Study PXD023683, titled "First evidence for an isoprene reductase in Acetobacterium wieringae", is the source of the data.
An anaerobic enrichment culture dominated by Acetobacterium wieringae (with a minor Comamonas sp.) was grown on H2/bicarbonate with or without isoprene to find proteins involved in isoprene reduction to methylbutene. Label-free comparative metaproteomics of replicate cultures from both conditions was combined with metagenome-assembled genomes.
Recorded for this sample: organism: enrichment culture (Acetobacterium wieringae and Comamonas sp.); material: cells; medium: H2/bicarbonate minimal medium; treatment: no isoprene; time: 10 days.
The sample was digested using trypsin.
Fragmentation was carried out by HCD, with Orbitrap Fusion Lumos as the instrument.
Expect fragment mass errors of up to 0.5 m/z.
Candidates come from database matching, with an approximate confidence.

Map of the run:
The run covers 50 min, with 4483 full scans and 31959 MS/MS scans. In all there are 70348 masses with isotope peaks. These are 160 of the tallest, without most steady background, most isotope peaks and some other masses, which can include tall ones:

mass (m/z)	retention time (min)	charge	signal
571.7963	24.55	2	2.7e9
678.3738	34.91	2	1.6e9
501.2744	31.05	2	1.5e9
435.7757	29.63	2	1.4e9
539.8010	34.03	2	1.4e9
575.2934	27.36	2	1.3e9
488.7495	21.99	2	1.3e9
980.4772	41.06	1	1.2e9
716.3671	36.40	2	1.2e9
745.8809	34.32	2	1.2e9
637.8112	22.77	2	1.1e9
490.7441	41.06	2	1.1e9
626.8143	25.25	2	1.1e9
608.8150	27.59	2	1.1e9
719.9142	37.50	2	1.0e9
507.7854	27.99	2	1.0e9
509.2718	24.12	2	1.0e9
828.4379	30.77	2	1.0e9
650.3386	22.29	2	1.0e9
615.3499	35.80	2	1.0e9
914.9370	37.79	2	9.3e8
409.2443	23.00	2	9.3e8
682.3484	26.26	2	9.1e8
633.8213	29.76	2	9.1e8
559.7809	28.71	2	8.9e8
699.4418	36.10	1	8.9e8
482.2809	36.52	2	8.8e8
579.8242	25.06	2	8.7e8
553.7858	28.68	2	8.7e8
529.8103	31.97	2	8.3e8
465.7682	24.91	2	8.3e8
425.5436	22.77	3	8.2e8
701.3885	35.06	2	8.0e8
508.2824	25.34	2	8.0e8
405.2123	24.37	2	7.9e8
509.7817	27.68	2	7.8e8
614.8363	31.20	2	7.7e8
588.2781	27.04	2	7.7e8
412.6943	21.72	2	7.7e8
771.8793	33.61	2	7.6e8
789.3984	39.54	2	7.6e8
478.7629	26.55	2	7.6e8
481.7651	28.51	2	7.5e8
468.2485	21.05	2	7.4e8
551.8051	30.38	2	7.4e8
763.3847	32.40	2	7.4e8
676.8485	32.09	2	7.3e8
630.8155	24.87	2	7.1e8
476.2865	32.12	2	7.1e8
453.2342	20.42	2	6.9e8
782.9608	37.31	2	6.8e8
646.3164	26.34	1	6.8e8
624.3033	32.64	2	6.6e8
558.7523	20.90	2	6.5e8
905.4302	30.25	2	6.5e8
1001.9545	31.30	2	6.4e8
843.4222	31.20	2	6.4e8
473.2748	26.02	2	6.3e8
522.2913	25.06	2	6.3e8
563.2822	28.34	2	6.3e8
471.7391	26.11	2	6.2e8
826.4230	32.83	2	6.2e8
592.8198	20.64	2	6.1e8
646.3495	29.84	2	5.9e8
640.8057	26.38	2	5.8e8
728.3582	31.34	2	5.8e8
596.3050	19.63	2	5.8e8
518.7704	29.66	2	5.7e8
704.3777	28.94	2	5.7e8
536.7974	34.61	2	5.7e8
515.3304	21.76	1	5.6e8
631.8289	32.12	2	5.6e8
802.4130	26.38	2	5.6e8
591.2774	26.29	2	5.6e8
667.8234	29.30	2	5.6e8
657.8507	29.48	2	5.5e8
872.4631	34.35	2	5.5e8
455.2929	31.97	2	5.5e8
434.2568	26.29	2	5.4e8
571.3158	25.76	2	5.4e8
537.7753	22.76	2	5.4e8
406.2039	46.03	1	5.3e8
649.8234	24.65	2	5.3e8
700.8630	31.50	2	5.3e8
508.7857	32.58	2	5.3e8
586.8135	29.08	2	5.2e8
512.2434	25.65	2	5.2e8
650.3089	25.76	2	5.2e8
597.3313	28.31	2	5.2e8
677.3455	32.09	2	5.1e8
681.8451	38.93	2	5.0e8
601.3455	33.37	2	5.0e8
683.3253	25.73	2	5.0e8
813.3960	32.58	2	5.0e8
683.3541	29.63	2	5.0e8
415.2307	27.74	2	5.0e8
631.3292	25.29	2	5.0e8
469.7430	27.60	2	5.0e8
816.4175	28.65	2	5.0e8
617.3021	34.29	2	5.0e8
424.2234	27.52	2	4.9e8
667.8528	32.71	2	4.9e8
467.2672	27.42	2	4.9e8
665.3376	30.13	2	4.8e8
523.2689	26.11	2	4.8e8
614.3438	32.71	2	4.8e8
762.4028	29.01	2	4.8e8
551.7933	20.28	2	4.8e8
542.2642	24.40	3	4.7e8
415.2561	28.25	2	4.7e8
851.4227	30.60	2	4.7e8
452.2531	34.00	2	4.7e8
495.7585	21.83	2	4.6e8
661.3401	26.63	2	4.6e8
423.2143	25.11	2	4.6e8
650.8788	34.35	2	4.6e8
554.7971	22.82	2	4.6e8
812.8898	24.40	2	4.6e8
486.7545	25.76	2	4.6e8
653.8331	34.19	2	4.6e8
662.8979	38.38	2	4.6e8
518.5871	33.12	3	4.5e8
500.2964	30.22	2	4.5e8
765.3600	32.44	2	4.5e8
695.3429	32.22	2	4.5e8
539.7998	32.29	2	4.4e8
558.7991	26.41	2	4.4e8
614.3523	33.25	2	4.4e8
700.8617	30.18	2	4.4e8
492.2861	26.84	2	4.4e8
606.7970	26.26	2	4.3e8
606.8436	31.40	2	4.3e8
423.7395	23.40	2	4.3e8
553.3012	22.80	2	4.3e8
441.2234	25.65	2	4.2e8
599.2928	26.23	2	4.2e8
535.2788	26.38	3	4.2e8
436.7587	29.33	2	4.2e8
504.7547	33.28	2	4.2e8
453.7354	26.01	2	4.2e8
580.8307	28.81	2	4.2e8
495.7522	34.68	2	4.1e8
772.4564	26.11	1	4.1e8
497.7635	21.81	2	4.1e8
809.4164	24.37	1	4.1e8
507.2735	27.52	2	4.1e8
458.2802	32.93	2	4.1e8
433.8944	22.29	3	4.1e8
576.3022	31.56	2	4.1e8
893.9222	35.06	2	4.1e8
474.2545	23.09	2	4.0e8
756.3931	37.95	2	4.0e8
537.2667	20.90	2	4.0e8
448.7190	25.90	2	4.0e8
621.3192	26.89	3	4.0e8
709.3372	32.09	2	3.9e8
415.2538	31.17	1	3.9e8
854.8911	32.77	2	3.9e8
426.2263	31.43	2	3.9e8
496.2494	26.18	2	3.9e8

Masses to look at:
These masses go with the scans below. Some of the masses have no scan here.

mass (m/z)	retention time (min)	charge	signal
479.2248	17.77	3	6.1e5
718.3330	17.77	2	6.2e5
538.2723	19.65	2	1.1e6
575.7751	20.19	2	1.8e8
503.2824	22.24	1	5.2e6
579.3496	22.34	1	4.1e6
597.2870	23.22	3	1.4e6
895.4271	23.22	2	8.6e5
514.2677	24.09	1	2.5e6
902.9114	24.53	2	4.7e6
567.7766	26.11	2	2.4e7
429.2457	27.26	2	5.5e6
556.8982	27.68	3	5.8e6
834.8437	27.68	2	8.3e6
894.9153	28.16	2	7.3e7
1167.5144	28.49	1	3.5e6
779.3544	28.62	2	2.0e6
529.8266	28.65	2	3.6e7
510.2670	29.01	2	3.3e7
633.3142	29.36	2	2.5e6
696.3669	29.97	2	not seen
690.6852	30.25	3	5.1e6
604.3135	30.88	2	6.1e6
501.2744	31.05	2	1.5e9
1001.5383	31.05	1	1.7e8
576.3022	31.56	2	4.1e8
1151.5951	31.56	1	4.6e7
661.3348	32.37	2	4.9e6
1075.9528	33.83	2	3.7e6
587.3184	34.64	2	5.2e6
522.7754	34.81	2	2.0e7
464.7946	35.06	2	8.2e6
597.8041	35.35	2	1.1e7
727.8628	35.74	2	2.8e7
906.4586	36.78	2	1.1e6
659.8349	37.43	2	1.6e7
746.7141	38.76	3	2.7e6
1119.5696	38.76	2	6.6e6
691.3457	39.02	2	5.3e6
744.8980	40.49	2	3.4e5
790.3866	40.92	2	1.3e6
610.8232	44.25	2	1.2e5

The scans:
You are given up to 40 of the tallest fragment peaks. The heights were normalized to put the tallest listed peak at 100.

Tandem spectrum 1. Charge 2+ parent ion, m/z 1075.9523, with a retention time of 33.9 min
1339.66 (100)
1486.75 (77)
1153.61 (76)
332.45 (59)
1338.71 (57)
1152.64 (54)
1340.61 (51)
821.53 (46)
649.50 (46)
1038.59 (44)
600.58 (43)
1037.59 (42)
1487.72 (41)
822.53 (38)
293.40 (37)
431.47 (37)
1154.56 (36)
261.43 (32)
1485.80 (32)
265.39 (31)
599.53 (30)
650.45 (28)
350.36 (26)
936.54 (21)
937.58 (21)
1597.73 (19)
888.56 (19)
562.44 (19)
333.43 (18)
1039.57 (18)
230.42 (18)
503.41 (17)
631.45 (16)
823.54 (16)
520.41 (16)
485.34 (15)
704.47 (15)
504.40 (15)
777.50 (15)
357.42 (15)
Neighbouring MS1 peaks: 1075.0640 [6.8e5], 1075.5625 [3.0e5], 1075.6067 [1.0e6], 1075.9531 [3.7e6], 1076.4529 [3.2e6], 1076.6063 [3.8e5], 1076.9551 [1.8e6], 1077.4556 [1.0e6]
Ions assigned: 261.43 y2 | 265.39 a2 | 293.40 b2 | 332.45 y3 | 350.36 b3 | 431.47 y4 | 520.41 b5-H2O | 562.44 y5 | 631.45 y6-H2O | 649.50 y6 | 821.53 y8 | 936.54 y9 | 1037.59 y10 | 1152.64 y11 | 1338.71 y12 | 1485.80 y13
Best candidate: YEGSTQFWDTDGDSMVANK
Probability: 0.99

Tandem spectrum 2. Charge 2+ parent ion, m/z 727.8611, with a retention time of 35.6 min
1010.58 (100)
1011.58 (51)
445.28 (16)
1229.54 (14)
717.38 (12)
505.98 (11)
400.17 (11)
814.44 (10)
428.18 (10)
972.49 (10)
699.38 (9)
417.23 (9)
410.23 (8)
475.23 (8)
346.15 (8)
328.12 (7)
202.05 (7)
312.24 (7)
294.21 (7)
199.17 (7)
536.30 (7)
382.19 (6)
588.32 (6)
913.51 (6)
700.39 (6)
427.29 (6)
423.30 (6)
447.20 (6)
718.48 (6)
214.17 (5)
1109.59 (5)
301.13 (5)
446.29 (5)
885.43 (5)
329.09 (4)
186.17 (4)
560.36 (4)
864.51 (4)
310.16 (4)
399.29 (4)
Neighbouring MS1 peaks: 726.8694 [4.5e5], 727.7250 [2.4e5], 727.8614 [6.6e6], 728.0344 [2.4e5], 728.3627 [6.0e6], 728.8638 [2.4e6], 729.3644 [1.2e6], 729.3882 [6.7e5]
Ions assigned: 214.17 b3-H2O | 294.21 y2 | 328.12 b4-H2O | 346.15 b4 | 417.23 a5 | 423.30 y3 | 427.29 b5-H2O | 428.18 b5-NH3 | 445.28 b5 | 446.29 b5 isotope | 505.98 y8++ | 536.30 y4 | 699.38 y5 | 814.44 y6 | 913.51 y7 | 1010.58 y8 | 1011.58 y8 isotope | 1109.59 y9
Best candidate: GSSNVPVDYLEFK
Probability: 0.99

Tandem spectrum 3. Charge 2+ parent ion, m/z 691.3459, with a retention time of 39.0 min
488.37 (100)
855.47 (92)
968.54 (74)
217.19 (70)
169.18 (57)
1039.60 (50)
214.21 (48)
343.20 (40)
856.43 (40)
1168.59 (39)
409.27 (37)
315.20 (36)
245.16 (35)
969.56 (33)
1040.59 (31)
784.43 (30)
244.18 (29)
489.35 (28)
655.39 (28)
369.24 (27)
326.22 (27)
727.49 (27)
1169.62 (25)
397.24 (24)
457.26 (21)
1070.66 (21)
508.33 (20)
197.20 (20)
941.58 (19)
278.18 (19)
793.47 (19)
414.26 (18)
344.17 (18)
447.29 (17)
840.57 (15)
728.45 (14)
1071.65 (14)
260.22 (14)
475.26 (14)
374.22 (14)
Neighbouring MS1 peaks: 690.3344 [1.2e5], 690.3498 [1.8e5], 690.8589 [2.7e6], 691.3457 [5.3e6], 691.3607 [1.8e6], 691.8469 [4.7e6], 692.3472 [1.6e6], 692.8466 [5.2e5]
Ions assigned: 197.20 b2-NH3 | 214.21 b2 | 260.22 y2-H2O | 278.18 y2 | 315.20 a3 | 326.22 b3-NH3 | 343.20 b3 | 397.24 b4-NH3 | 409.27 y3 | 414.26 b4 | 508.33 y4 | 655.39 y5 | 727.49 b7 | 728.45 b7 isotope | 784.43 y6 | 855.47 y7 | 856.43 y7 isotope | 968.54 y8 | 969.56 y8 isotope | 1039.60 y9 | 1040.59 y9 isotope | 1168.59 y10 | 1169.62 y10 isotope
Best candidate: VNEALAEFVMMK
Probability: 0.99

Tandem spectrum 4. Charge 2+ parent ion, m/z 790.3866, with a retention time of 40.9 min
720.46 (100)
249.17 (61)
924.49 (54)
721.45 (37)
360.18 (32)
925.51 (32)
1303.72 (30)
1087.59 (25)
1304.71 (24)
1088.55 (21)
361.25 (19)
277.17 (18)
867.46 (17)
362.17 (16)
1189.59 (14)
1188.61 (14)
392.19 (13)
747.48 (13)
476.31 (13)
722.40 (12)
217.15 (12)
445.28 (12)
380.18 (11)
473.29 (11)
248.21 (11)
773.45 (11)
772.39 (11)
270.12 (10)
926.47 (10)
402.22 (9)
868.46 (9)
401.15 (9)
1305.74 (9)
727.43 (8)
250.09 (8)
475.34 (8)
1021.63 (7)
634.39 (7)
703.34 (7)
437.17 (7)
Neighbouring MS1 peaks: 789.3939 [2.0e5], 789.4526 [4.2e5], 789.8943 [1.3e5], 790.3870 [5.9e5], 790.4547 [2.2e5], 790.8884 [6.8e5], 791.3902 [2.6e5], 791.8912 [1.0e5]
Ions assigned: 248.21 y2 | 249.17 a2 | 277.17 b2 | 361.25 y3 | 392.19 b3 | 475.34 b4-H2O | 476.31 y4 | 703.34 y6-NH3 | 720.46 y6 | 721.45 y6 isotope | 867.46 y7 | 868.46 y7 isotope | 924.49 y8 | 925.51 y8 isotope | 1087.59 y9 | 1088.55 y9 isotope | 1188.61 y10 | 1303.72 y11 | 1304.71 y11 isotope
Best candidate: LYDTYGFPFDLTK
Probability: 0.99

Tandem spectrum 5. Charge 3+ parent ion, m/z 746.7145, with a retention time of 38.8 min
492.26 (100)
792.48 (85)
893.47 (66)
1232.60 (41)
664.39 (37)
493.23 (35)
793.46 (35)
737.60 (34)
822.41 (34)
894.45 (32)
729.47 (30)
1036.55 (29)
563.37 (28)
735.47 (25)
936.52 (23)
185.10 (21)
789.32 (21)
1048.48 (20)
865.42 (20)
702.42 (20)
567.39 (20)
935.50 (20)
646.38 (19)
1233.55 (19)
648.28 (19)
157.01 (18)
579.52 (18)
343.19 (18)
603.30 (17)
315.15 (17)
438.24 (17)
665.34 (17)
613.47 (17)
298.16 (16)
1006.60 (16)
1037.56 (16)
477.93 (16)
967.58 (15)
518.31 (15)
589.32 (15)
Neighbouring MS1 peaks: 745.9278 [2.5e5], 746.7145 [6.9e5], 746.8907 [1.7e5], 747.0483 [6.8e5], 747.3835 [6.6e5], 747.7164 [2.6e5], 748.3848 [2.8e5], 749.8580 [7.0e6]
Ions assigned: 185.10 b2 | 298.16 b3 | 438.24 b5-H2O | 492.26 y4 | 493.23 y4 isotope | 563.37 y5 | 646.38 y6-H2O | 664.39 y6 | 665.34 y6 isotope | 735.47 y7 | 789.32 b8 | 792.48 y8 | 793.46 y8 isotope | 865.42 b18-H2O++ or b18-NH3++ | 893.47 y9 | 894.45 y9 isotope | 1006.60 y10 | 1232.60 b12 | 1233.55 b12 isotope
Best candidate: ALIGTDAFQEADITGATAPFTK
Probability: 0.90

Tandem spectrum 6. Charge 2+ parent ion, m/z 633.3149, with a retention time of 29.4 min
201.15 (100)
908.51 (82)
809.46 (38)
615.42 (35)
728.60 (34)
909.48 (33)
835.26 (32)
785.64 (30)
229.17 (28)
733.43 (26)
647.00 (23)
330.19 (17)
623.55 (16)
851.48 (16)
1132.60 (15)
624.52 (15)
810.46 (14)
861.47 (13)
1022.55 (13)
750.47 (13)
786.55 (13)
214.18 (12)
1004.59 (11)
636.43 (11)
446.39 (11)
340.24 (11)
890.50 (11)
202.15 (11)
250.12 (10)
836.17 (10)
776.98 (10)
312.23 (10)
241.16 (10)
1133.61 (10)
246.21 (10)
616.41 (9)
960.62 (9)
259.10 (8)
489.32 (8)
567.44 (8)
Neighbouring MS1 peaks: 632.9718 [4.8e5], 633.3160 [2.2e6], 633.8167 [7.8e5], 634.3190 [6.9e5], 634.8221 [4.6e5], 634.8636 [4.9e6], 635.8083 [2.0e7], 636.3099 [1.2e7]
Ions assigned: 241.16 b4-H2O | 259.10 b4 | 330.19 a5 | 340.24 b5-H2O | 489.32 y4 | 567.44 y11-H2O++ | 636.43 y5 | 733.43 y6-NH3 | 750.47 y6 | 851.48 y7 | 890.50 y8-H2O | 908.51 y8 | 909.48 y8 isotope
Best candidate: GGSGVGTNFSNLR
Probability: 0.99

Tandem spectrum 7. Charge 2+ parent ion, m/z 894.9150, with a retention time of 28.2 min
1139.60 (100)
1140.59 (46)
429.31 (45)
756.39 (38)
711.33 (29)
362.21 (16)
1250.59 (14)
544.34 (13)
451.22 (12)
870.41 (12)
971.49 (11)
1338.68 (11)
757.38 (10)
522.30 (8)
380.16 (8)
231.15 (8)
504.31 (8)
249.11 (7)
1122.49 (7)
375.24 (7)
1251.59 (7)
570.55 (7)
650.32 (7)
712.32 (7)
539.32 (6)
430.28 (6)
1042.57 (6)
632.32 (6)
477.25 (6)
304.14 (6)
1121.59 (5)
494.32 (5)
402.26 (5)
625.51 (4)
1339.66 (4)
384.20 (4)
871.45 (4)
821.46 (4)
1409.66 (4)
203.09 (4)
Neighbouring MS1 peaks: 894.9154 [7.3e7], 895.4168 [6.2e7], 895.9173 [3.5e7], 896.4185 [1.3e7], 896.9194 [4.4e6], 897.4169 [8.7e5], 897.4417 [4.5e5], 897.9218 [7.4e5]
Ions assigned: 231.15 b2-H2O | 249.11 b2 | 362.21 b3-H2O | 380.16 b3 | 429.31 y4 | 430.28 y4 isotope | 451.22 b4 | 477.25 y9-H2O++ | 494.32 a5 | 504.31 b5-H2O | 522.30 b5 | 544.34 y5 | 570.55 y11++ | 625.51 y12-H2O++ | 632.32 b6-H2O | 650.32 b6 | 756.39 y7 | 757.38 y7 isotope | 821.46 y16++ | 870.41 y8 | 871.45 y8 isotope | 971.49 y9 | 1042.57 y10 | 1121.59 y11-H2O | 1122.49 y11-NH3 | 1139.60 y11 | 1140.59 y11 isotope | 1250.59 y12-NH3 | 1251.59 y12-NH3 isotope | 1338.68 y13 | 1339.66 y13 isotope | 1409.66 y14
Best candidate: FTMAAQPATNPDDPNAK
Probability: 0.99

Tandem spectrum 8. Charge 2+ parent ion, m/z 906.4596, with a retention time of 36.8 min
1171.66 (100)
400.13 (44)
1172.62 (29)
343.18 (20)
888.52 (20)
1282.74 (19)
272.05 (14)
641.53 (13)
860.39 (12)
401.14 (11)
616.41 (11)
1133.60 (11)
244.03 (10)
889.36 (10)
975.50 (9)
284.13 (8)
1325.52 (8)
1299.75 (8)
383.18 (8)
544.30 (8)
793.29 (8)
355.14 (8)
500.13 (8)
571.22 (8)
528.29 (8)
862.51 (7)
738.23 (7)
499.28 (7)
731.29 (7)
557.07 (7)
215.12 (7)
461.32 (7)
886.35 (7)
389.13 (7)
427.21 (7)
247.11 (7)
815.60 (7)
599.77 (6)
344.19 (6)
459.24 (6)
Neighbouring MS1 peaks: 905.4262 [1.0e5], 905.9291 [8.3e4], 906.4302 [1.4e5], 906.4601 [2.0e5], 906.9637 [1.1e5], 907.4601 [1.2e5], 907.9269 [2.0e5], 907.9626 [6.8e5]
Ions assigned: 244.03 a2 | 272.05 b2 | 343.18 b3 | 383.18 b4-NH3 | 400.13 b4 | 401.14 b4 isotope | 616.41 y6 | 641.53 b6 or y12-H2O++ | 731.29 y7 | 738.23 b7 | 860.39 y8 | 975.50 y9 | 1171.66 y11 | 1172.62 y11 isotope | 1282.74 y12-NH3 | 1299.75 y12
Best candidate: (carb)-IDAGLQPVDEDTVVAAR
Probability: 0.90

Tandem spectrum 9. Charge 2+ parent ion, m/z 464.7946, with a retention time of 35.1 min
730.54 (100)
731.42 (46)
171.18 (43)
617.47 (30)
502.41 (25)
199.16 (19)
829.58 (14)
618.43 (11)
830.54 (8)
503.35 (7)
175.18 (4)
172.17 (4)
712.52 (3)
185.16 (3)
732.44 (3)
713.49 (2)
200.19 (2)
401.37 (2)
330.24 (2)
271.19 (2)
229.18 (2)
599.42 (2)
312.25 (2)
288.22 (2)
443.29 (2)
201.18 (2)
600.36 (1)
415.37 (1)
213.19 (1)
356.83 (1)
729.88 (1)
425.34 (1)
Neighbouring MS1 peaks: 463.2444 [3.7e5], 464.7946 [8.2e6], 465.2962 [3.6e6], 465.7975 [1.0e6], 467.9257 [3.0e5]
Ions assigned: 171.18 a2 | 175.18 y1 | 199.16 b2 | 271.19 y2-NH3 | 288.22 y2 | 312.25 b3 | 401.37 y3 | 502.41 y4 | 503.35 y4 isotope | 599.42 y5-H2O | 617.47 y5 | 618.43 y5 isotope | 712.52 y6-H2O | 730.54 y6 | 731.42 y6 isotope | 829.58 y7 | 830.54 y7 isotope
Best candidate: VVLDTILR
Probability: 0.99

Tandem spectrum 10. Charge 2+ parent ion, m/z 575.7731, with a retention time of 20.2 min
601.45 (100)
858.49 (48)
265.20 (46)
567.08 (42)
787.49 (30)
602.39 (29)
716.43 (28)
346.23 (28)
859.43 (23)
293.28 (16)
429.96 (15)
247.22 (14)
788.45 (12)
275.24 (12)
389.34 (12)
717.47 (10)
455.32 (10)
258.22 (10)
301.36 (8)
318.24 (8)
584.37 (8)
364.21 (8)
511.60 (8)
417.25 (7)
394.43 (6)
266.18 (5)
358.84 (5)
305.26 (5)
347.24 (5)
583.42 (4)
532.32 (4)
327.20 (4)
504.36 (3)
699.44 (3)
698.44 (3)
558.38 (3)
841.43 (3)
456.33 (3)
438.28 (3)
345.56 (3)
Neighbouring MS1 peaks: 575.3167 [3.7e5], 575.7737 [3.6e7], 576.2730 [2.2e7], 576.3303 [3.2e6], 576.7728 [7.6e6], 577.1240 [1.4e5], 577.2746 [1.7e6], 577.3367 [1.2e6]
Ions assigned: 258.22 y2-NH3 | 265.20 a2 | 275.24 y2 | 293.28 b2 | 301.36 y5++ | 346.23 b3-H2O | 358.84 y6++ | 364.21 b3 | 389.34 y3 | 394.43 y7++ | 417.25 b4-H2O | 429.96 y8++ | 504.36 y4 | 532.32 b5-H2O | 567.08 precursor-H2O++ | 583.42 y5-H2O | 584.37 y5-NH3 | 601.45 y5 | 602.39 y5 isotope | 698.44 y6-H2O | 699.44 y6-NH3 | 716.43 y6 | 717.47 y6 isotope | 787.49 y7 | 788.45 y7 isotope | 841.43 y8-NH3 | 858.49 y8
Best candidate: EYAADPDNKK
Probability: 0.99

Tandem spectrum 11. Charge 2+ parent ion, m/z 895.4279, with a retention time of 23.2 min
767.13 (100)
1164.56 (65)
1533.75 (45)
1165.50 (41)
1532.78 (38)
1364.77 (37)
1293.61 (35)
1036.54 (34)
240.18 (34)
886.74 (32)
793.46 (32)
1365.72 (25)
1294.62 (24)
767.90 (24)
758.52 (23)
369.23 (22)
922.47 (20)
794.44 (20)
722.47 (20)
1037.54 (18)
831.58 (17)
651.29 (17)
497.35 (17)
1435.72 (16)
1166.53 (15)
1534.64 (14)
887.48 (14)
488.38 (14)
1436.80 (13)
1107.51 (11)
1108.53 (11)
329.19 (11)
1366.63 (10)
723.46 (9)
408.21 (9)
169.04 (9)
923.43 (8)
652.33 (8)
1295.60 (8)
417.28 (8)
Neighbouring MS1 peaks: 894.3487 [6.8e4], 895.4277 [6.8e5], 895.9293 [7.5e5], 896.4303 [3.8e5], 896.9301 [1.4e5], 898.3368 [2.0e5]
Ions assigned: 240.18 b2-H2O | 408.21 b4-H2O | 417.28 y3 | 488.38 y4 | 497.35 b5 | 651.29 y5 | 652.33 y5 isotope | 722.47 y6 | 723.46 y6 isotope | 767.13 y15++ | 793.46 y7 | 794.44 y7 isotope | 886.74 precursor-H2O++ | 922.47 y8 | 923.43 y8 isotope | 1036.54 y9 | 1037.54 y9 isotope | 1107.51 y10 | 1164.56 y11 | 1165.50 y11 isotope | 1293.61 y12 | 1294.62 y12 isotope | 1364.77 y13 | 1365.72 y13 isotope | 1435.72 y14 | 1436.80 y14 isotope | 1532.78 y15 | 1533.75 y15 isotope
Best candidate: EKPAAEGANEAAYAQNR
Probability: 0.99

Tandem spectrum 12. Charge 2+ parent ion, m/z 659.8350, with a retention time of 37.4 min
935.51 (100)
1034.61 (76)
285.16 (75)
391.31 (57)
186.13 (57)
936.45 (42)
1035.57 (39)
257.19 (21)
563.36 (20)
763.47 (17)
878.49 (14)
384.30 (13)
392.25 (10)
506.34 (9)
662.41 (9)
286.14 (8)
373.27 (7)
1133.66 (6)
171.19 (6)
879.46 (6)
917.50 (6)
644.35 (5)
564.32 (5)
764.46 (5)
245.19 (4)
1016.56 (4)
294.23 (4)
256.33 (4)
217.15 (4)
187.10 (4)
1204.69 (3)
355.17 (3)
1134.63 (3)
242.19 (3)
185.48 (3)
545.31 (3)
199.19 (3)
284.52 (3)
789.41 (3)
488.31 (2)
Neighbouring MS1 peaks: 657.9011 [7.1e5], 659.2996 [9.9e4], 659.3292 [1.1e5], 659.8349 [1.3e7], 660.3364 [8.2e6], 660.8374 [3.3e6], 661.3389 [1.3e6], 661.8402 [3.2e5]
Ions assigned: 186.13 b2 | 257.19 a3 | 285.16 b3 | 294.23 y2 | 384.30 b4 | 391.31 y3 | 392.25 y3 isotope | 488.31 y4-H2O | 506.34 y4 | 545.31 y5-H2O | 563.36 y5 | 564.32 y5 isotope | 644.35 y6-H2O | 662.41 y6 | 763.47 y7 | 764.46 y7 isotope | 878.49 y8 | 879.46 y8 isotope | 917.50 y9-H2O | 935.51 y9 | 936.45 y9 isotope | 1016.56 y10-H2O | 1034.61 y10 | 1035.57 y10 isotope | 1133.66 y11 | 1134.63 y11 isotope | 1204.69 y12
Best candidate: (carb)-AAVVGDTVGDPFK
Probability: 0.90

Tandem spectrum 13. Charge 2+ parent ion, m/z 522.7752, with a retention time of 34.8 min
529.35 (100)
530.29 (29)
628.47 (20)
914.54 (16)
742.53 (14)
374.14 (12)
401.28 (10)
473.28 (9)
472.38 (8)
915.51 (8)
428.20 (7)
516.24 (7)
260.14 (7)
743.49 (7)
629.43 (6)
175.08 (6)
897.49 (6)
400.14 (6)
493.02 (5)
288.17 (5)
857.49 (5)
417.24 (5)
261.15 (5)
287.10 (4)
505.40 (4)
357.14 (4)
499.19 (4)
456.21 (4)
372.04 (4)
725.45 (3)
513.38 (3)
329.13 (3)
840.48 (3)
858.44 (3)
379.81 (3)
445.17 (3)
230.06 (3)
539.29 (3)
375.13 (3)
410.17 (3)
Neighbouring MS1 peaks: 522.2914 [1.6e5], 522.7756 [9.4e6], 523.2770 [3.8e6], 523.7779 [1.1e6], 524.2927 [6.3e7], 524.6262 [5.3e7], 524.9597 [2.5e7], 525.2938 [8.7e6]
Ions assigned: 175.08 y1 | 288.17 y2 | 400.14 b4-NH3 | 401.28 y3 | 417.24 b4 | 472.38 y4 | 499.19 b5-NH3 | 516.24 b5 | 529.35 y5 | 530.29 y5 isotope | 628.47 y6 | 629.43 y6 isotope | 725.45 y7-NH3 | 742.53 y7 | 743.49 y7 isotope | 840.48 y8-NH3 | 857.49 y8 | 858.44 y8 isotope | 897.49 y9-NH3 | 914.54 y9 | 915.51 y9 isotope
Best candidate: (carb)-SGDNVGALLR
Probability: 0.80

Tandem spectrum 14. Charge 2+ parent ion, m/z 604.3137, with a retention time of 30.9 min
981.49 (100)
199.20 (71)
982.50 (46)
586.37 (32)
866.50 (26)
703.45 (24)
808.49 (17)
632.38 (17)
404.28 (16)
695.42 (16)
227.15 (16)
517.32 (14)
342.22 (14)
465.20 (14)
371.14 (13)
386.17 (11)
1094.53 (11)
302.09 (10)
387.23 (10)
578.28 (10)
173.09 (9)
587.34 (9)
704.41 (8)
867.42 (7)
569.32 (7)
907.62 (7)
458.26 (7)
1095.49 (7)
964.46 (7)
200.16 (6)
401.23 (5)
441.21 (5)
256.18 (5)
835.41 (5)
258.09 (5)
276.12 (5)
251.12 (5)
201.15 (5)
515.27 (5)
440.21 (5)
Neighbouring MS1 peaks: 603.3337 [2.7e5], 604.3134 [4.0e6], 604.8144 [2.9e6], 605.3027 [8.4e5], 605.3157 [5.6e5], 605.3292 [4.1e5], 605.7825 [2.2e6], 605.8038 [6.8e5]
Ions assigned: 199.20 a2 | 227.15 b2 | 258.09 y2-H2O | 276.12 y2 | 342.22 b3 | 386.17 y3-H2O | 404.28 y3 | 517.32 y4 | 632.38 y5 | 703.45 y6 | 704.41 y6 isotope | 866.50 y7 | 867.42 y7 isotope | 964.46 y8-NH3 | 981.49 y8 | 982.50 y8 isotope | 1094.53 y9 | 1095.49 y9 isotope
Best candidate: LIDYADIQEK
Probability: 0.99

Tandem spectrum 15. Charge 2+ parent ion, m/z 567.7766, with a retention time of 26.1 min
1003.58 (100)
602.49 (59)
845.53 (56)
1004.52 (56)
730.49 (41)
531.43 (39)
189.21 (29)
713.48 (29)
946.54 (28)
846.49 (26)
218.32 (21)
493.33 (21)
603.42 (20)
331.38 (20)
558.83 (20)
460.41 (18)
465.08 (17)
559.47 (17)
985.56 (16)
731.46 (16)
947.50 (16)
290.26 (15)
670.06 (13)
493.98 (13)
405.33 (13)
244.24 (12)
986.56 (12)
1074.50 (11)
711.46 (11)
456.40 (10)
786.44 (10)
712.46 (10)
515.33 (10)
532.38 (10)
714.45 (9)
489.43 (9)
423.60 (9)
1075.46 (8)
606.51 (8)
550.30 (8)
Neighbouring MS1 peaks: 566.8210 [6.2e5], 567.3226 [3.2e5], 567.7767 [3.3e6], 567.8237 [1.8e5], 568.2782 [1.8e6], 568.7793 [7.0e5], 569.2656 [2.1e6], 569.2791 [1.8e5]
Ions assigned: 189.21 b2 | 218.32 y2 | 290.26 b3 | 331.38 y3 | 405.33 b4 | 423.60 y8++ | 460.41 y4 | 515.33 b5-H2O | 531.43 y5 | 532.38 y5 isotope | 558.83 precursor-H2O++ | 602.49 y6 | 603.42 y6 isotope | 713.48 y7-NH3 | 714.45 y7-NH3 isotope | 730.49 y7 | 731.46 y7 isotope | 786.44 b8-H2O | 845.53 y8 | 846.49 y8 isotope | 946.54 y9 | 947.50 y9 isotope | 1003.58 y10 | 1004.52 y10 isotope
Best candidate: MGTDQAAELAK
Probability: 0.99

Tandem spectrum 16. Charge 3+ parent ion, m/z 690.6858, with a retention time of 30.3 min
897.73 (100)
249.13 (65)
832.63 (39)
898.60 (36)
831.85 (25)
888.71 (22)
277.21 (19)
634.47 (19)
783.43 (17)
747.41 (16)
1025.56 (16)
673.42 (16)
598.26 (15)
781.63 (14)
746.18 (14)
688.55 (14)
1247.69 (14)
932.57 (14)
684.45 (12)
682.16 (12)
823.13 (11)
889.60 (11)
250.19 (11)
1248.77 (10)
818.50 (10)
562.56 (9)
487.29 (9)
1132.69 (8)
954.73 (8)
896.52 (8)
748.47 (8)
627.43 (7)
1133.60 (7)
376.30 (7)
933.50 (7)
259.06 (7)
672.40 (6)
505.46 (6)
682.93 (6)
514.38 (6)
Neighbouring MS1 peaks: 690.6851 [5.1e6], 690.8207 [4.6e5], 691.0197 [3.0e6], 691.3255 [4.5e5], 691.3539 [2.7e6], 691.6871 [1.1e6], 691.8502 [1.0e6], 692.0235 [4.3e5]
Ions assigned: 249.13 a2 | 259.06 b2-H2O | 277.21 b2 | 376.30 y3 | 487.29 y4-H2O | 505.46 y4 | 514.38 y9-H2O++ | 634.47 y5 | 688.55 y12++ | 746.18 y13++ | 747.41 y6 | 748.47 y6 isotope | 781.63 y14++ | 783.43 b14++ | 818.50 y7 | 823.13 y15-H2O++ | 831.85 y15++ | 888.71 y16-H2O++ | 897.73 y16++ | 932.57 y8 | 933.50 y8 isotope | 1025.56 b9 | 1132.69 y10 | 1133.60 y10 isotope | 1247.69 y11 | 1248.77 y11 isotope
Best candidate: YIMTADKDSLNALEETKK
Probability: 0.99

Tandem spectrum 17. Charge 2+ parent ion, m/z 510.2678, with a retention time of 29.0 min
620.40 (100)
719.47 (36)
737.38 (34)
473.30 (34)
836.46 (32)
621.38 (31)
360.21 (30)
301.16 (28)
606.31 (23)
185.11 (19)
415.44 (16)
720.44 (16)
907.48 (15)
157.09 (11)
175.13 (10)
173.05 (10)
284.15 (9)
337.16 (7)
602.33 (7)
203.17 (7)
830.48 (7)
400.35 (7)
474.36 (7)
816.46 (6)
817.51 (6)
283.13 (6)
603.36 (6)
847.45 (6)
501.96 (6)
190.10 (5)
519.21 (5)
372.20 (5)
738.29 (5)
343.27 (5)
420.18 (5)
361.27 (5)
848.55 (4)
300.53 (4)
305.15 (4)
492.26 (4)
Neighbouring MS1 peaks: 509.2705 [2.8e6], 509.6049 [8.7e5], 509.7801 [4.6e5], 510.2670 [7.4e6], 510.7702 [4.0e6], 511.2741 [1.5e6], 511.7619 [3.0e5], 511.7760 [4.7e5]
Ions assigned: 157.09 y1-H2O | 173.05 b2 | 175.13 y1 | 283.13 b3-H2O | 284.15 b3-NH3 | 301.16 b3 | 343.27 y3-NH3 | 360.21 y3 | 361.27 y3 isotope | 372.20 a4 | 400.35 b4 | 473.30 y4 | 474.36 y4 isotope | 519.21 a5 | 602.33 y5-H2O | 620.40 y5 | 621.38 y5 isotope | 719.47 y6 | 720.44 y6 isotope | 830.48 y7-NH3 | 847.45 y7
Best candidate: GDQVFLGQR
Probability: 0.99

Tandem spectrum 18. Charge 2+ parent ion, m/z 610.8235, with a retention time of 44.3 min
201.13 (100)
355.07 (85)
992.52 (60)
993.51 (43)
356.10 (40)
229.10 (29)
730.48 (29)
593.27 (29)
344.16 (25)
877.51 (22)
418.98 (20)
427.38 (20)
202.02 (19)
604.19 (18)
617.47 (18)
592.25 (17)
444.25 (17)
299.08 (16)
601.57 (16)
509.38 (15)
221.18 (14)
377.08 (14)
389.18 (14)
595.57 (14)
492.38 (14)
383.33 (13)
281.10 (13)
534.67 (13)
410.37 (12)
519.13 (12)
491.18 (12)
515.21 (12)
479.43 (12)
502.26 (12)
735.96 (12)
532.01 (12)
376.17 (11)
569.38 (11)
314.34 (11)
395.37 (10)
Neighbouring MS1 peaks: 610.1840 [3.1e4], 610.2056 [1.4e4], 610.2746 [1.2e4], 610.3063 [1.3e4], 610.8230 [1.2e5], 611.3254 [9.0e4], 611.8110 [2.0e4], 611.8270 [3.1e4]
Ions assigned: 201.13 a2 | 229.10 b2 | 344.16 b3 | 389.18 y3 | 491.18 b4 | 502.26 y4 | 604.19 b5 | 617.47 y5 | 730.48 y6 | 877.51 y7 | 992.52 y8 | 993.51 y8 isotope
Best candidate: DIDFLDLIEK
Probability: 0.99

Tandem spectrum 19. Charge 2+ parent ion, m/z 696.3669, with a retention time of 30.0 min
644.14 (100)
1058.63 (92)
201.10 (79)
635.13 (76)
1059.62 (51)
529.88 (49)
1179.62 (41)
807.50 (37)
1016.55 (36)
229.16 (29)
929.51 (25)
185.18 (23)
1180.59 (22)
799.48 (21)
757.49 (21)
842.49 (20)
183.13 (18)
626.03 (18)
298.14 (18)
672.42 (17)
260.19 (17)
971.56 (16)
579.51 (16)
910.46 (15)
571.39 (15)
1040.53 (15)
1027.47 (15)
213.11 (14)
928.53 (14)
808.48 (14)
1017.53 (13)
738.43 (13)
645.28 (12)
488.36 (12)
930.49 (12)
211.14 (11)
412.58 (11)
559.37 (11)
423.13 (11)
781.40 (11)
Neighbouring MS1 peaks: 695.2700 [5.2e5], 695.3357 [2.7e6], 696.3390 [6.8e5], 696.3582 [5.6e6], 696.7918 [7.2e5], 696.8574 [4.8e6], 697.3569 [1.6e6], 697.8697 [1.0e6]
Ions assigned: 185.18 a2 | 213.11 b2 | 757.49 y7 | 929.51 y9 | 930.49 y9 isotope | 1016.55 y10 | 1017.53 y10 isotope | 1179.62 y11 | 1180.59 y11 isotope
Best candidate: LVYSGDIGAVNQR
Probability: 0.90

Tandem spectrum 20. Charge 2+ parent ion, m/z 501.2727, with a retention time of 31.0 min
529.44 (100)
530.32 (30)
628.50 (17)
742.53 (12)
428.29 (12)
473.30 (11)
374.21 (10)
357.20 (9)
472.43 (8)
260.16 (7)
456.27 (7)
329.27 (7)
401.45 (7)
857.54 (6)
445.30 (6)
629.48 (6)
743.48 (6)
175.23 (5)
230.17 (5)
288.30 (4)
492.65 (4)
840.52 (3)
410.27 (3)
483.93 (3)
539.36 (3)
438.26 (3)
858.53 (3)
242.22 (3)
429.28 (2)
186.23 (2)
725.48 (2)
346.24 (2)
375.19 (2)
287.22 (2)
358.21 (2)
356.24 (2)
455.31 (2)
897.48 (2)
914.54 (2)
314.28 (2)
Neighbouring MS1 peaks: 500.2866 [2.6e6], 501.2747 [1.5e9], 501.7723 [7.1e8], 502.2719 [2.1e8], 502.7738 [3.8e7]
Ions assigned: 175.23 y1 | 242.22 b3-H2O | 260.16 b3 | 288.30 y2 | 346.24 a4 | 356.24 b4-H2O | 357.20 b4-NH3 | 358.21 b4-NH3 isotope | 374.21 b4 | 375.19 b4 isotope | 401.45 y3 | 445.30 a5 | 456.27 b5-NH3 | 472.43 y4 | 473.30 b5 | 529.44 y5 | 530.32 b6 | 628.50 y6 | 629.48 y6 isotope | 725.48 y7-NH3 | 742.53 y7 | 743.48 y7 isotope | 840.52 y8-NH3 | 857.54 y8 | 858.53 y8 isotope
Best candidate: SGDNVGALLR
Probability: 0.99

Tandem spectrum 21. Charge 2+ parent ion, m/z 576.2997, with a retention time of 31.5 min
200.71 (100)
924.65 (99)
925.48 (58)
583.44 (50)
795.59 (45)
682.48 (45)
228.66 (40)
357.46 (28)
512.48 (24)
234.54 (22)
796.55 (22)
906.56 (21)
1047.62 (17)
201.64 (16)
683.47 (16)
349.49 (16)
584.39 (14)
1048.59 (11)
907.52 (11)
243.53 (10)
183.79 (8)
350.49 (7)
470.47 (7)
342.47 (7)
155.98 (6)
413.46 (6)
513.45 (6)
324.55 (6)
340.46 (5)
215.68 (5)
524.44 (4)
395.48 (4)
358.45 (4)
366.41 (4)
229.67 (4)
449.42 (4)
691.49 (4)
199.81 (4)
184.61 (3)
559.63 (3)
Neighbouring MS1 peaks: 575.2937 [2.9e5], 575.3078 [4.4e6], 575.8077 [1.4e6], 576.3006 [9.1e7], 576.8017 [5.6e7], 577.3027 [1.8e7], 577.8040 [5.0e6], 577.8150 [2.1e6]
Ions assigned: 340.46 b3-NH3 | 349.49 y3 | 357.46 b3 | 358.45 b3 isotope | 470.47 b4 | 512.48 y4 | 513.45 y4 isotope | 583.44 y5 | 584.39 y5 isotope | 682.48 y6 | 683.47 y6 isotope | 795.59 y7 | 796.55 y7 isotope | 906.56 y8-H2O | 907.52 y8-H2O isotope | 924.65 y8 | 925.48 y8 isotope
Best candidate: NIELVAYDSK
Probability: 0.99

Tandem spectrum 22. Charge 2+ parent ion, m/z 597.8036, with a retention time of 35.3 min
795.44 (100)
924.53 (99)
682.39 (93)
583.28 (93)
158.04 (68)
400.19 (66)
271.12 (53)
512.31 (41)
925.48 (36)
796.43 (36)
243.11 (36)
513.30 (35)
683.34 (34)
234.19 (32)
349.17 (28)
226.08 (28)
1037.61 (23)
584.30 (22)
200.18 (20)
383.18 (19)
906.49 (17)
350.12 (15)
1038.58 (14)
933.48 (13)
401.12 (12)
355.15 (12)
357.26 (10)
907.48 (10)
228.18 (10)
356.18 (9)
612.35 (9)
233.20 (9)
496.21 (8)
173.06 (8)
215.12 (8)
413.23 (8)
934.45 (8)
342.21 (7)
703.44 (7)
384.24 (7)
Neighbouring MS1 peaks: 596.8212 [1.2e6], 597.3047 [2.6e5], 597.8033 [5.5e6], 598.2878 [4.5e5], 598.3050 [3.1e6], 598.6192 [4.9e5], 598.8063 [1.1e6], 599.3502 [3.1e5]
Against scan 21, this peptide measures about 43.01 Da heavier. Shared peaks include scan 21's y3, y4, y5, y6, y7 and y8. Moved by the same mass: scan 21's b3 to 400.19.
Ions assigned: 158.04 b1 | 234.19 y2 | 243.11 a2 | 271.12 b2 | 349.17 y3 | 383.18 b3-NH3 | 384.24 b3-NH3 isotope | 400.19 b3 | 401.12 b3 isotope | 496.21 b4-NH3 | 512.31 y4 | 583.28 y5 | 584.30 y5 isotope | 612.35 b5 | 682.39 y6 | 795.44 y7 | 796.43 y7 isotope | 906.49 y8-H2O | 924.53 y8 | 925.48 y8 isotope | 933.48 a8 | 1037.61 y9 | 1038.58 y9 isotope
Best candidate: (carb)-NIELVAYDSK
Probability: 0.85

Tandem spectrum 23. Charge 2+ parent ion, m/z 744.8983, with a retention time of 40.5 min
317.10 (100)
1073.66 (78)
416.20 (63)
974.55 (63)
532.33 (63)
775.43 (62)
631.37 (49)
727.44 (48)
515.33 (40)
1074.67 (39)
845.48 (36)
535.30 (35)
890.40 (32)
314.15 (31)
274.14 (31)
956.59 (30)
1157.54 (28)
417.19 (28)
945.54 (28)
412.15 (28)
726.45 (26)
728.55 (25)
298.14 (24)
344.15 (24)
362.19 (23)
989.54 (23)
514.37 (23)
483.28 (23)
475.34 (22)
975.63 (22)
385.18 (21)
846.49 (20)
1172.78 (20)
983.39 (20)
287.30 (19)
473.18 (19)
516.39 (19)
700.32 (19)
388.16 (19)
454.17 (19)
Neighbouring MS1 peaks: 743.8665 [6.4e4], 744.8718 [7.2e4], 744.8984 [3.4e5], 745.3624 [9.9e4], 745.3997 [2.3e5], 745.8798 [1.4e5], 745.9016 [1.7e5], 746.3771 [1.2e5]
Ions assigned: 317.10 b3 | 344.15 y3-H2O | 362.19 y3 | 388.16 a4 | 416.20 b4 | 475.34 y4 | 514.37 y5-H2O | 515.33 b5 | 516.39 b5 isotope | 532.33 y5 | 631.37 y6 | 726.45 y7-H2O | 845.48 y8 | 846.49 y8 isotope | 956.59 y9-H2O | 974.55 y9 | 975.63 y9 isotope | 1073.66 y10 | 1074.67 y10 isotope | 1172.78 y11
Best candidate: (carb)-SGEVVETIVGLQSK
Probability: 0.85

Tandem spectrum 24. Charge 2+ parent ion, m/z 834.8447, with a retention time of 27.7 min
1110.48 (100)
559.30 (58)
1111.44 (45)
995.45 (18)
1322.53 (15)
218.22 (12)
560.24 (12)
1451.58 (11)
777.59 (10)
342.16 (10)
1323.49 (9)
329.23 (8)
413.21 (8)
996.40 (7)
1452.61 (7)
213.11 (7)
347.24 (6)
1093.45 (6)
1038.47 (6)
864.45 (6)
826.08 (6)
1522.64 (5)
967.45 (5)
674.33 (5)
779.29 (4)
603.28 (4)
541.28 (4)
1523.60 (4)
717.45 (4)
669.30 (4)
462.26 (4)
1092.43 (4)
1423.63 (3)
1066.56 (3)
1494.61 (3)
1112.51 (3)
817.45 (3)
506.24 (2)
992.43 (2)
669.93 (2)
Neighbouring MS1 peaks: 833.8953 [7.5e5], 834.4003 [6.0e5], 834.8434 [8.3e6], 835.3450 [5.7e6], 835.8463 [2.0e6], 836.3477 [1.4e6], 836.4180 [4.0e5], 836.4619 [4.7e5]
Ions assigned: 218.22 y2 | 329.23 y3-H2O | 347.24 y3 | 462.26 y4 | 541.28 y5-H2O | 559.30 y5 | 560.24 y5 isotope | 603.28 b5 | 669.30 y11++ | 674.33 y6 | 717.45 b6 | 777.59 y13++ | 826.08 precursor-H2O++ | 864.45 b7 | 967.45 a8 | 995.45 b8 | 996.40 b8 isotope | 1066.56 y9 | 1092.43 b9-H2O | 1093.45 b9-NH3 | 1110.48 b9 | 1111.44 b9 isotope | 1322.53 b11 | 1323.49 b11 isotope | 1423.63 a12 | 1451.58 b12 | 1494.61 a13 | 1522.64 b13 | 1523.60 b13 isotope
Best candidate: DTDRDNFMDPDEAK
Probability: 0.99

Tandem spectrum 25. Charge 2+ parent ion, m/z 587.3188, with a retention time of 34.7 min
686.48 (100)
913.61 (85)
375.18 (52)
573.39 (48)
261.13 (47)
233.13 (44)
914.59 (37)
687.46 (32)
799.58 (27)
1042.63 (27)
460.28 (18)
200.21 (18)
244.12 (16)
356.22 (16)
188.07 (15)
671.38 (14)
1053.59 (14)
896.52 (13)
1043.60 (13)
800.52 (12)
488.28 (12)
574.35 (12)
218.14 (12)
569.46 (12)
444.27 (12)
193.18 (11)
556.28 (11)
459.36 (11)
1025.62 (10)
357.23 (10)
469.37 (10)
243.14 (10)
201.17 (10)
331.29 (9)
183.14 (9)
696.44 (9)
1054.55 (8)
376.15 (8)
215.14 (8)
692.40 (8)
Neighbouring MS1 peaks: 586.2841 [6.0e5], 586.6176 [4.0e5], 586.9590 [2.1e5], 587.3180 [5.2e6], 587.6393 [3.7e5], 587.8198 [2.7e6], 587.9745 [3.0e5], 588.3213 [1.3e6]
Ions assigned: 200.21 y2-H2O | 218.14 y2 | 233.13 a2 | 243.14 b2-H2O | 244.12 b2-NH3 | 261.13 b2 | 331.29 y3 | 375.18 b3 | 376.15 b3 isotope | 459.36 y4 | 460.28 a4 | 488.28 b4 | 573.39 y5 | 574.35 y5 isotope | 686.48 y6 | 687.46 y6 isotope | 799.58 y7 | 800.52 y7 isotope | 913.61 y8 | 914.59 y8 isotope | 1025.62 y9-NH3 | 1042.63 y9 | 1043.60 y9 isotope
Best candidate: MENIINQLAK
Probability: 0.99

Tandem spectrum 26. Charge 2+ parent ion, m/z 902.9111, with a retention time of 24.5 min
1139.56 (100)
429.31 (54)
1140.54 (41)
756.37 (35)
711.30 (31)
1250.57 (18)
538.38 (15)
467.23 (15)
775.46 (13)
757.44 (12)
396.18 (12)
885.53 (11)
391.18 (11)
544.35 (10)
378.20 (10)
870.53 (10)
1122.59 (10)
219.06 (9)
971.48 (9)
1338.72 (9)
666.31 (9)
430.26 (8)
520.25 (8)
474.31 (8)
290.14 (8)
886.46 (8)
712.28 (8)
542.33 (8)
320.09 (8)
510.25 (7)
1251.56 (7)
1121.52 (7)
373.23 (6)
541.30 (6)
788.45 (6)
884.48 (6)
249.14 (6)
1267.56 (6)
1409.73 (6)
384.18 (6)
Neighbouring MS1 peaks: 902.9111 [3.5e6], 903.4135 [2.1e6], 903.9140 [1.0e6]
Relative to scan 7, this peptide measures about 15.99 Da heavier. Shared peaks include that scan's y4, y5, y7, y8, y9, y11, y13 and y14. Moved by the same mass: that scan's b3 to 396.18, b4 to 467.23, b5 to 538.38, b6 to 666.31.
Ions assigned: 249.14 b2 | 378.20 b3-H2O | 396.18 b3 | 429.31 y4 | 430.26 y4 isotope | 467.23 b4 | 510.25 a5 | 520.25 b5-H2O | 538.38 b5 | 544.35 y5 | 666.31 b6 | 756.37 y7 | 757.44 y7 isotope | 870.53 y8 | 971.48 y9 | 1121.52 y11-H2O | 1122.59 y11-NH3 | 1139.56 y11 | 1140.54 y11 isotope | 1250.57 y12-NH3 | 1251.56 y12-NH3 isotope | 1267.56 y12 | 1338.72 y13 | 1409.73 y14
Best candidate: FTM(ox)AAQPATNPDDPNAK
Probability: 0.99

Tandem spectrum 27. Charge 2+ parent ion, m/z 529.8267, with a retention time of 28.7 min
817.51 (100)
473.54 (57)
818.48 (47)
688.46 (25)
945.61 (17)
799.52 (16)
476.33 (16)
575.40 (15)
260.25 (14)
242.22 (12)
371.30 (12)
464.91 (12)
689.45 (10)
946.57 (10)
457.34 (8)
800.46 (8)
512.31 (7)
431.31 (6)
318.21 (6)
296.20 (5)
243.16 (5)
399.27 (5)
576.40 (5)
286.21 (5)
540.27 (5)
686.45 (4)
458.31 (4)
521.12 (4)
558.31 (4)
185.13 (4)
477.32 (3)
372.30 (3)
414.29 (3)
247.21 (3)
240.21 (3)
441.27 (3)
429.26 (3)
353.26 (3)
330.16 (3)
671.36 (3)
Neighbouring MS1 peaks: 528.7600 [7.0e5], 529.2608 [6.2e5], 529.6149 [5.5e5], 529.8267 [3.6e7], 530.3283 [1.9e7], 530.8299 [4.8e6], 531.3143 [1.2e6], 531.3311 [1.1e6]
Ions assigned: 242.22 b2 | 260.25 y2 | 353.26 b3-H2O | 371.30 b3 | 473.54 y8++ | 476.33 y4 | 477.32 y4 isotope | 558.31 y5-NH3 | 575.40 y5 | 576.40 y5 isotope | 671.36 y6-NH3 | 688.46 y6 | 689.45 y6 isotope | 799.52 b7 | 817.51 y7 | 818.48 y7 isotope | 945.61 y8 | 946.57 y8 isotope
Best candidate: IKELVSELK
Probability: 0.99

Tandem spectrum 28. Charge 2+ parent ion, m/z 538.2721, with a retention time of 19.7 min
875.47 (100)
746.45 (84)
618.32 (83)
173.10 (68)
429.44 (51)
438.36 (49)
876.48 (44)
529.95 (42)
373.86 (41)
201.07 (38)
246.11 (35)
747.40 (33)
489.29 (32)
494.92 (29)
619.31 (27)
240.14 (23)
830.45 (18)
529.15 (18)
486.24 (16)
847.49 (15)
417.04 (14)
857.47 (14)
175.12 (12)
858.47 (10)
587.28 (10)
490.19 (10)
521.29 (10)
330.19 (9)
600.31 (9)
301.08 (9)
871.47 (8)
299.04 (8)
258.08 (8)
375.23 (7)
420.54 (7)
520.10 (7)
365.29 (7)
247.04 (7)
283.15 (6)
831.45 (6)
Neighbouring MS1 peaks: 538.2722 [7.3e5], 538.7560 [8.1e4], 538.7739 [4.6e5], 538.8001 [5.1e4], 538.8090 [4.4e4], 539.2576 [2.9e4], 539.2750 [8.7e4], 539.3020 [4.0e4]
Ions assigned: 173.10 a2 | 175.12 y1 | 201.07 b2 | 246.11 y2 | 330.19 b3 | 373.86 y6++ | 375.23 y3 | 438.36 y7++ | 489.29 y4 | 490.19 y4 isotope | 494.92 y8++ | 529.15 precursor-H2O++ | 587.28 b5 | 600.31 y5-H2O | 618.32 y5 | 619.31 y5 isotope | 746.45 y6 | 747.40 y6 isotope | 830.45 b7 | 831.45 b7 isotope | 857.47 y7-H2O | 875.47 y7 | 876.48 y7 isotope
Best candidate: SLEKENEAR
Probability: 0.99

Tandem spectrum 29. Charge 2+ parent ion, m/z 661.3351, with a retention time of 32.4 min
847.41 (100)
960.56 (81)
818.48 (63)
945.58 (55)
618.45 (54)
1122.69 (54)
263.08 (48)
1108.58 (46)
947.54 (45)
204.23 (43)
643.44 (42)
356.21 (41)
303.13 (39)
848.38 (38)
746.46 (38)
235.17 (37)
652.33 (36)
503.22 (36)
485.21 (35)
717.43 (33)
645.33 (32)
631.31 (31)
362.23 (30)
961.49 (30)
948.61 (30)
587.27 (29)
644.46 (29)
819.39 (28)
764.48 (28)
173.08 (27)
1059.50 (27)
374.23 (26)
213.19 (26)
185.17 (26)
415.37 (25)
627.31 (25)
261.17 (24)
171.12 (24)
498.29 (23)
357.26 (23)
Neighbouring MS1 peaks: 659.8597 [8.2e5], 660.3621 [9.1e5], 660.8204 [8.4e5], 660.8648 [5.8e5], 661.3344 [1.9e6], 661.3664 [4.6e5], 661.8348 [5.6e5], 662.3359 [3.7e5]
Ions assigned: 235.17 a2 | 261.17 y2 | 263.08 b2 | 356.21 y3-H2O | 362.23 b3 | 374.23 y3 | 415.37 y7-H2O++ | 631.31 y5 | 652.33 precursor-H2O++ | 746.46 y6 | 847.41 y7 | 848.38 y7 isotope | 960.56 y8 | 961.49 y8 isotope | 1059.50 y9
Best candidate: FDVLTDEQINK
Probability: 0.98

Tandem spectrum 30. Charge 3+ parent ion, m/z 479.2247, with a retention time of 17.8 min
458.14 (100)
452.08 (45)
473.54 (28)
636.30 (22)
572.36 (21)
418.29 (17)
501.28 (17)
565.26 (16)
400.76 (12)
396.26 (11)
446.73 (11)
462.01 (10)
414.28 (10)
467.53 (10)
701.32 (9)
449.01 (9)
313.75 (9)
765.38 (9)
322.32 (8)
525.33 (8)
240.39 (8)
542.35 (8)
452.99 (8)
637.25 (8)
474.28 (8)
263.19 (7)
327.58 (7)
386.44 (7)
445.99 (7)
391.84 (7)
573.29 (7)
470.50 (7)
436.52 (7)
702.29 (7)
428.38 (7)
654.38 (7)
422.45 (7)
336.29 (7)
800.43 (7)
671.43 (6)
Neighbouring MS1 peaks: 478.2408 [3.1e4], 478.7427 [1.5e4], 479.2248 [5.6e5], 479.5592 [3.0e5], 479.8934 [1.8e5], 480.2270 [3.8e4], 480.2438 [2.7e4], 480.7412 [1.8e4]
Ions assigned: 336.29 b5++ | 391.84 b6-H2O++ | 396.26 b3-H2O | 400.76 b6++ | 414.28 b3 | 418.29 y3 | 473.54 precursor-H2O+++ | 525.33 b4-NH3 | 542.35 b4 | 565.26 y4 | 636.30 y5 | 637.25 y5 isotope | 654.38 b5-NH3 | 671.43 b5 | 765.38 y6 | 800.43 b6
Best candidate: RKEQEEAM(ox)NER
Probability: 0.99

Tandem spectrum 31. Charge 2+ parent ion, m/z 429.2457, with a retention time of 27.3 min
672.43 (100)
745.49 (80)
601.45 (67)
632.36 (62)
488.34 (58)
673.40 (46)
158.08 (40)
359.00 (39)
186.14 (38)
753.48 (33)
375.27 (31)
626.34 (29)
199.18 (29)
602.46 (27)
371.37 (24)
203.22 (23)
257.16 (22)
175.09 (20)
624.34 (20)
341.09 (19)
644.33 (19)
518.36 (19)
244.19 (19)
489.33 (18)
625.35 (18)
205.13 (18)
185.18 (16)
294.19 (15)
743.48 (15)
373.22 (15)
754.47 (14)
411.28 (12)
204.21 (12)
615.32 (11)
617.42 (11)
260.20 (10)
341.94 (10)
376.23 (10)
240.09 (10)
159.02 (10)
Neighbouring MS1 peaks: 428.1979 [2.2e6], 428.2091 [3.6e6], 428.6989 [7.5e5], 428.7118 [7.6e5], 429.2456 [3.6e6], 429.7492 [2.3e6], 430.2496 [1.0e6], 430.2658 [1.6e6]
Ions assigned: 158.08 a2 | 175.09 y1 | 186.14 b2 | 240.09 b3-NH3 | 257.16 b3 | 375.27 y3 | 376.23 y3 isotope | 488.34 y4 | 489.33 y4 isotope | 601.45 y5 | 602.46 y5 isotope | 672.43 y6 | 673.40 y6 isotope | 743.48 y7
Best candidate: NAALLAER
Probability: 0.90
Runners-up: ANAIEALR (0.05)
The evidence is split between these peptides.

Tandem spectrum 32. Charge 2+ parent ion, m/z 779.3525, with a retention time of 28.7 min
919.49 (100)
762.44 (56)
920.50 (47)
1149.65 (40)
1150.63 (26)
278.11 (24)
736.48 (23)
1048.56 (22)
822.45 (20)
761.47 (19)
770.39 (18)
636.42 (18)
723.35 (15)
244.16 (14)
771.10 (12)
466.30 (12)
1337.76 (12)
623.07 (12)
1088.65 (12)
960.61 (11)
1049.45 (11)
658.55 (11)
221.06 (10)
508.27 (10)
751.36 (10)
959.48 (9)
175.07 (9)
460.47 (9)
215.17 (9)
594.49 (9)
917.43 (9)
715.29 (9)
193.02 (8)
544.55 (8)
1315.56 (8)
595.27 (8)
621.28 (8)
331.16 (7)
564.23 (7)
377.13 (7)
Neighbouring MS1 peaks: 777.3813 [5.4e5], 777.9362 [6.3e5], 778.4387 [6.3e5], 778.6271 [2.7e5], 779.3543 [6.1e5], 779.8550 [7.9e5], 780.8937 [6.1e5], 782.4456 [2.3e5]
Ions assigned: 175.07 y1 | 193.02 a2 | 221.06 b2 | 278.11 b3 | 460.47 y7++ | 466.30 y3 | 621.28 b6-H2O | 723.35 y5 | 736.48 b7 | 770.39 precursor-H2O++ | 822.45 y6 | 919.49 y7 | 920.50 y7 isotope | 1048.56 y8 | 1049.45 y8 isotope | 1149.65 y9 | 1150.63 y9 isotope | 1337.76 y11
Best candidate: GYGMTEPVQEQYR
Probability: 0.99

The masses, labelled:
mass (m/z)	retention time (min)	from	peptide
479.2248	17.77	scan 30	RKEQEEAM(ox)NER
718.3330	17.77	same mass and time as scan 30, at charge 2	RKEQEEAM(ox)NER
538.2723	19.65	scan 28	SLEKENEAR
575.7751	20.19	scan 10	EYAADPDNKK
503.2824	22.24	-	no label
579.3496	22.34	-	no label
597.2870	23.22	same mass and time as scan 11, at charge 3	EKPAAEGANEAAYAQNR
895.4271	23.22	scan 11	EKPAAEGANEAAYAQNR
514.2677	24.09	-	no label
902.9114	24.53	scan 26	FTM(ox)AAQPATNPDDPNAK
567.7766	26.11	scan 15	MGTDQAAELAK
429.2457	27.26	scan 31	NAALLAER
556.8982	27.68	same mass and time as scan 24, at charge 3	DTDRDNFMDPDEAK
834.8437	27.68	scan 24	DTDRDNFMDPDEAK
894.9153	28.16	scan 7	FTMAAQPATNPDDPNAK
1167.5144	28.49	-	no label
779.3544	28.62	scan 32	GYGMTEPVQEQYR
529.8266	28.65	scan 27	IKELVSELK
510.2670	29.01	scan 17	GDQVFLGQR
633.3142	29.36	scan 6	GGSGVGTNFSNLR
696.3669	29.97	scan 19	LVYSGDIGAVNQR
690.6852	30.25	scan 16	YIMTADKDSLNALEETKK
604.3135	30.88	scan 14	LIDYADIQEK
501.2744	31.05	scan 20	SGDNVGALLR
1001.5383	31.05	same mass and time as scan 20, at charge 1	SGDNVGALLR
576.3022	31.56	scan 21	NIELVAYDSK
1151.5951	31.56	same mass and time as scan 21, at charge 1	NIELVAYDSK
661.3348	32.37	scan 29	FDVLTDEQINK
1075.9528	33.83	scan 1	YEGSTQFWDTDGDSMVANK
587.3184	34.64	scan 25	MENIINQLAK
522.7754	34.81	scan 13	(carb)-SGDNVGALLR (uncertain)
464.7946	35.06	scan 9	VVLDTILR
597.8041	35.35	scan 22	(carb)-NIELVAYDSK
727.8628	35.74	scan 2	GSSNVPVDYLEFK
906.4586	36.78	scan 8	(carb)-IDAGLQPVDEDTVVAAR
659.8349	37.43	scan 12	(carb)-AAVVGDTVGDPFK
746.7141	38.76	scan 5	ALIGTDAFQEADITGATAPFTK
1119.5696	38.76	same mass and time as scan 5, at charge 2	ALIGTDAFQEADITGATAPFTK
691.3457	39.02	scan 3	VNEALAEFVMMK
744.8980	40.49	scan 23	(carb)-SGEVVETIVGLQSK
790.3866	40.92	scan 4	LYDTYGFPFDLTK
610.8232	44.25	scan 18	DIDFLDLIEK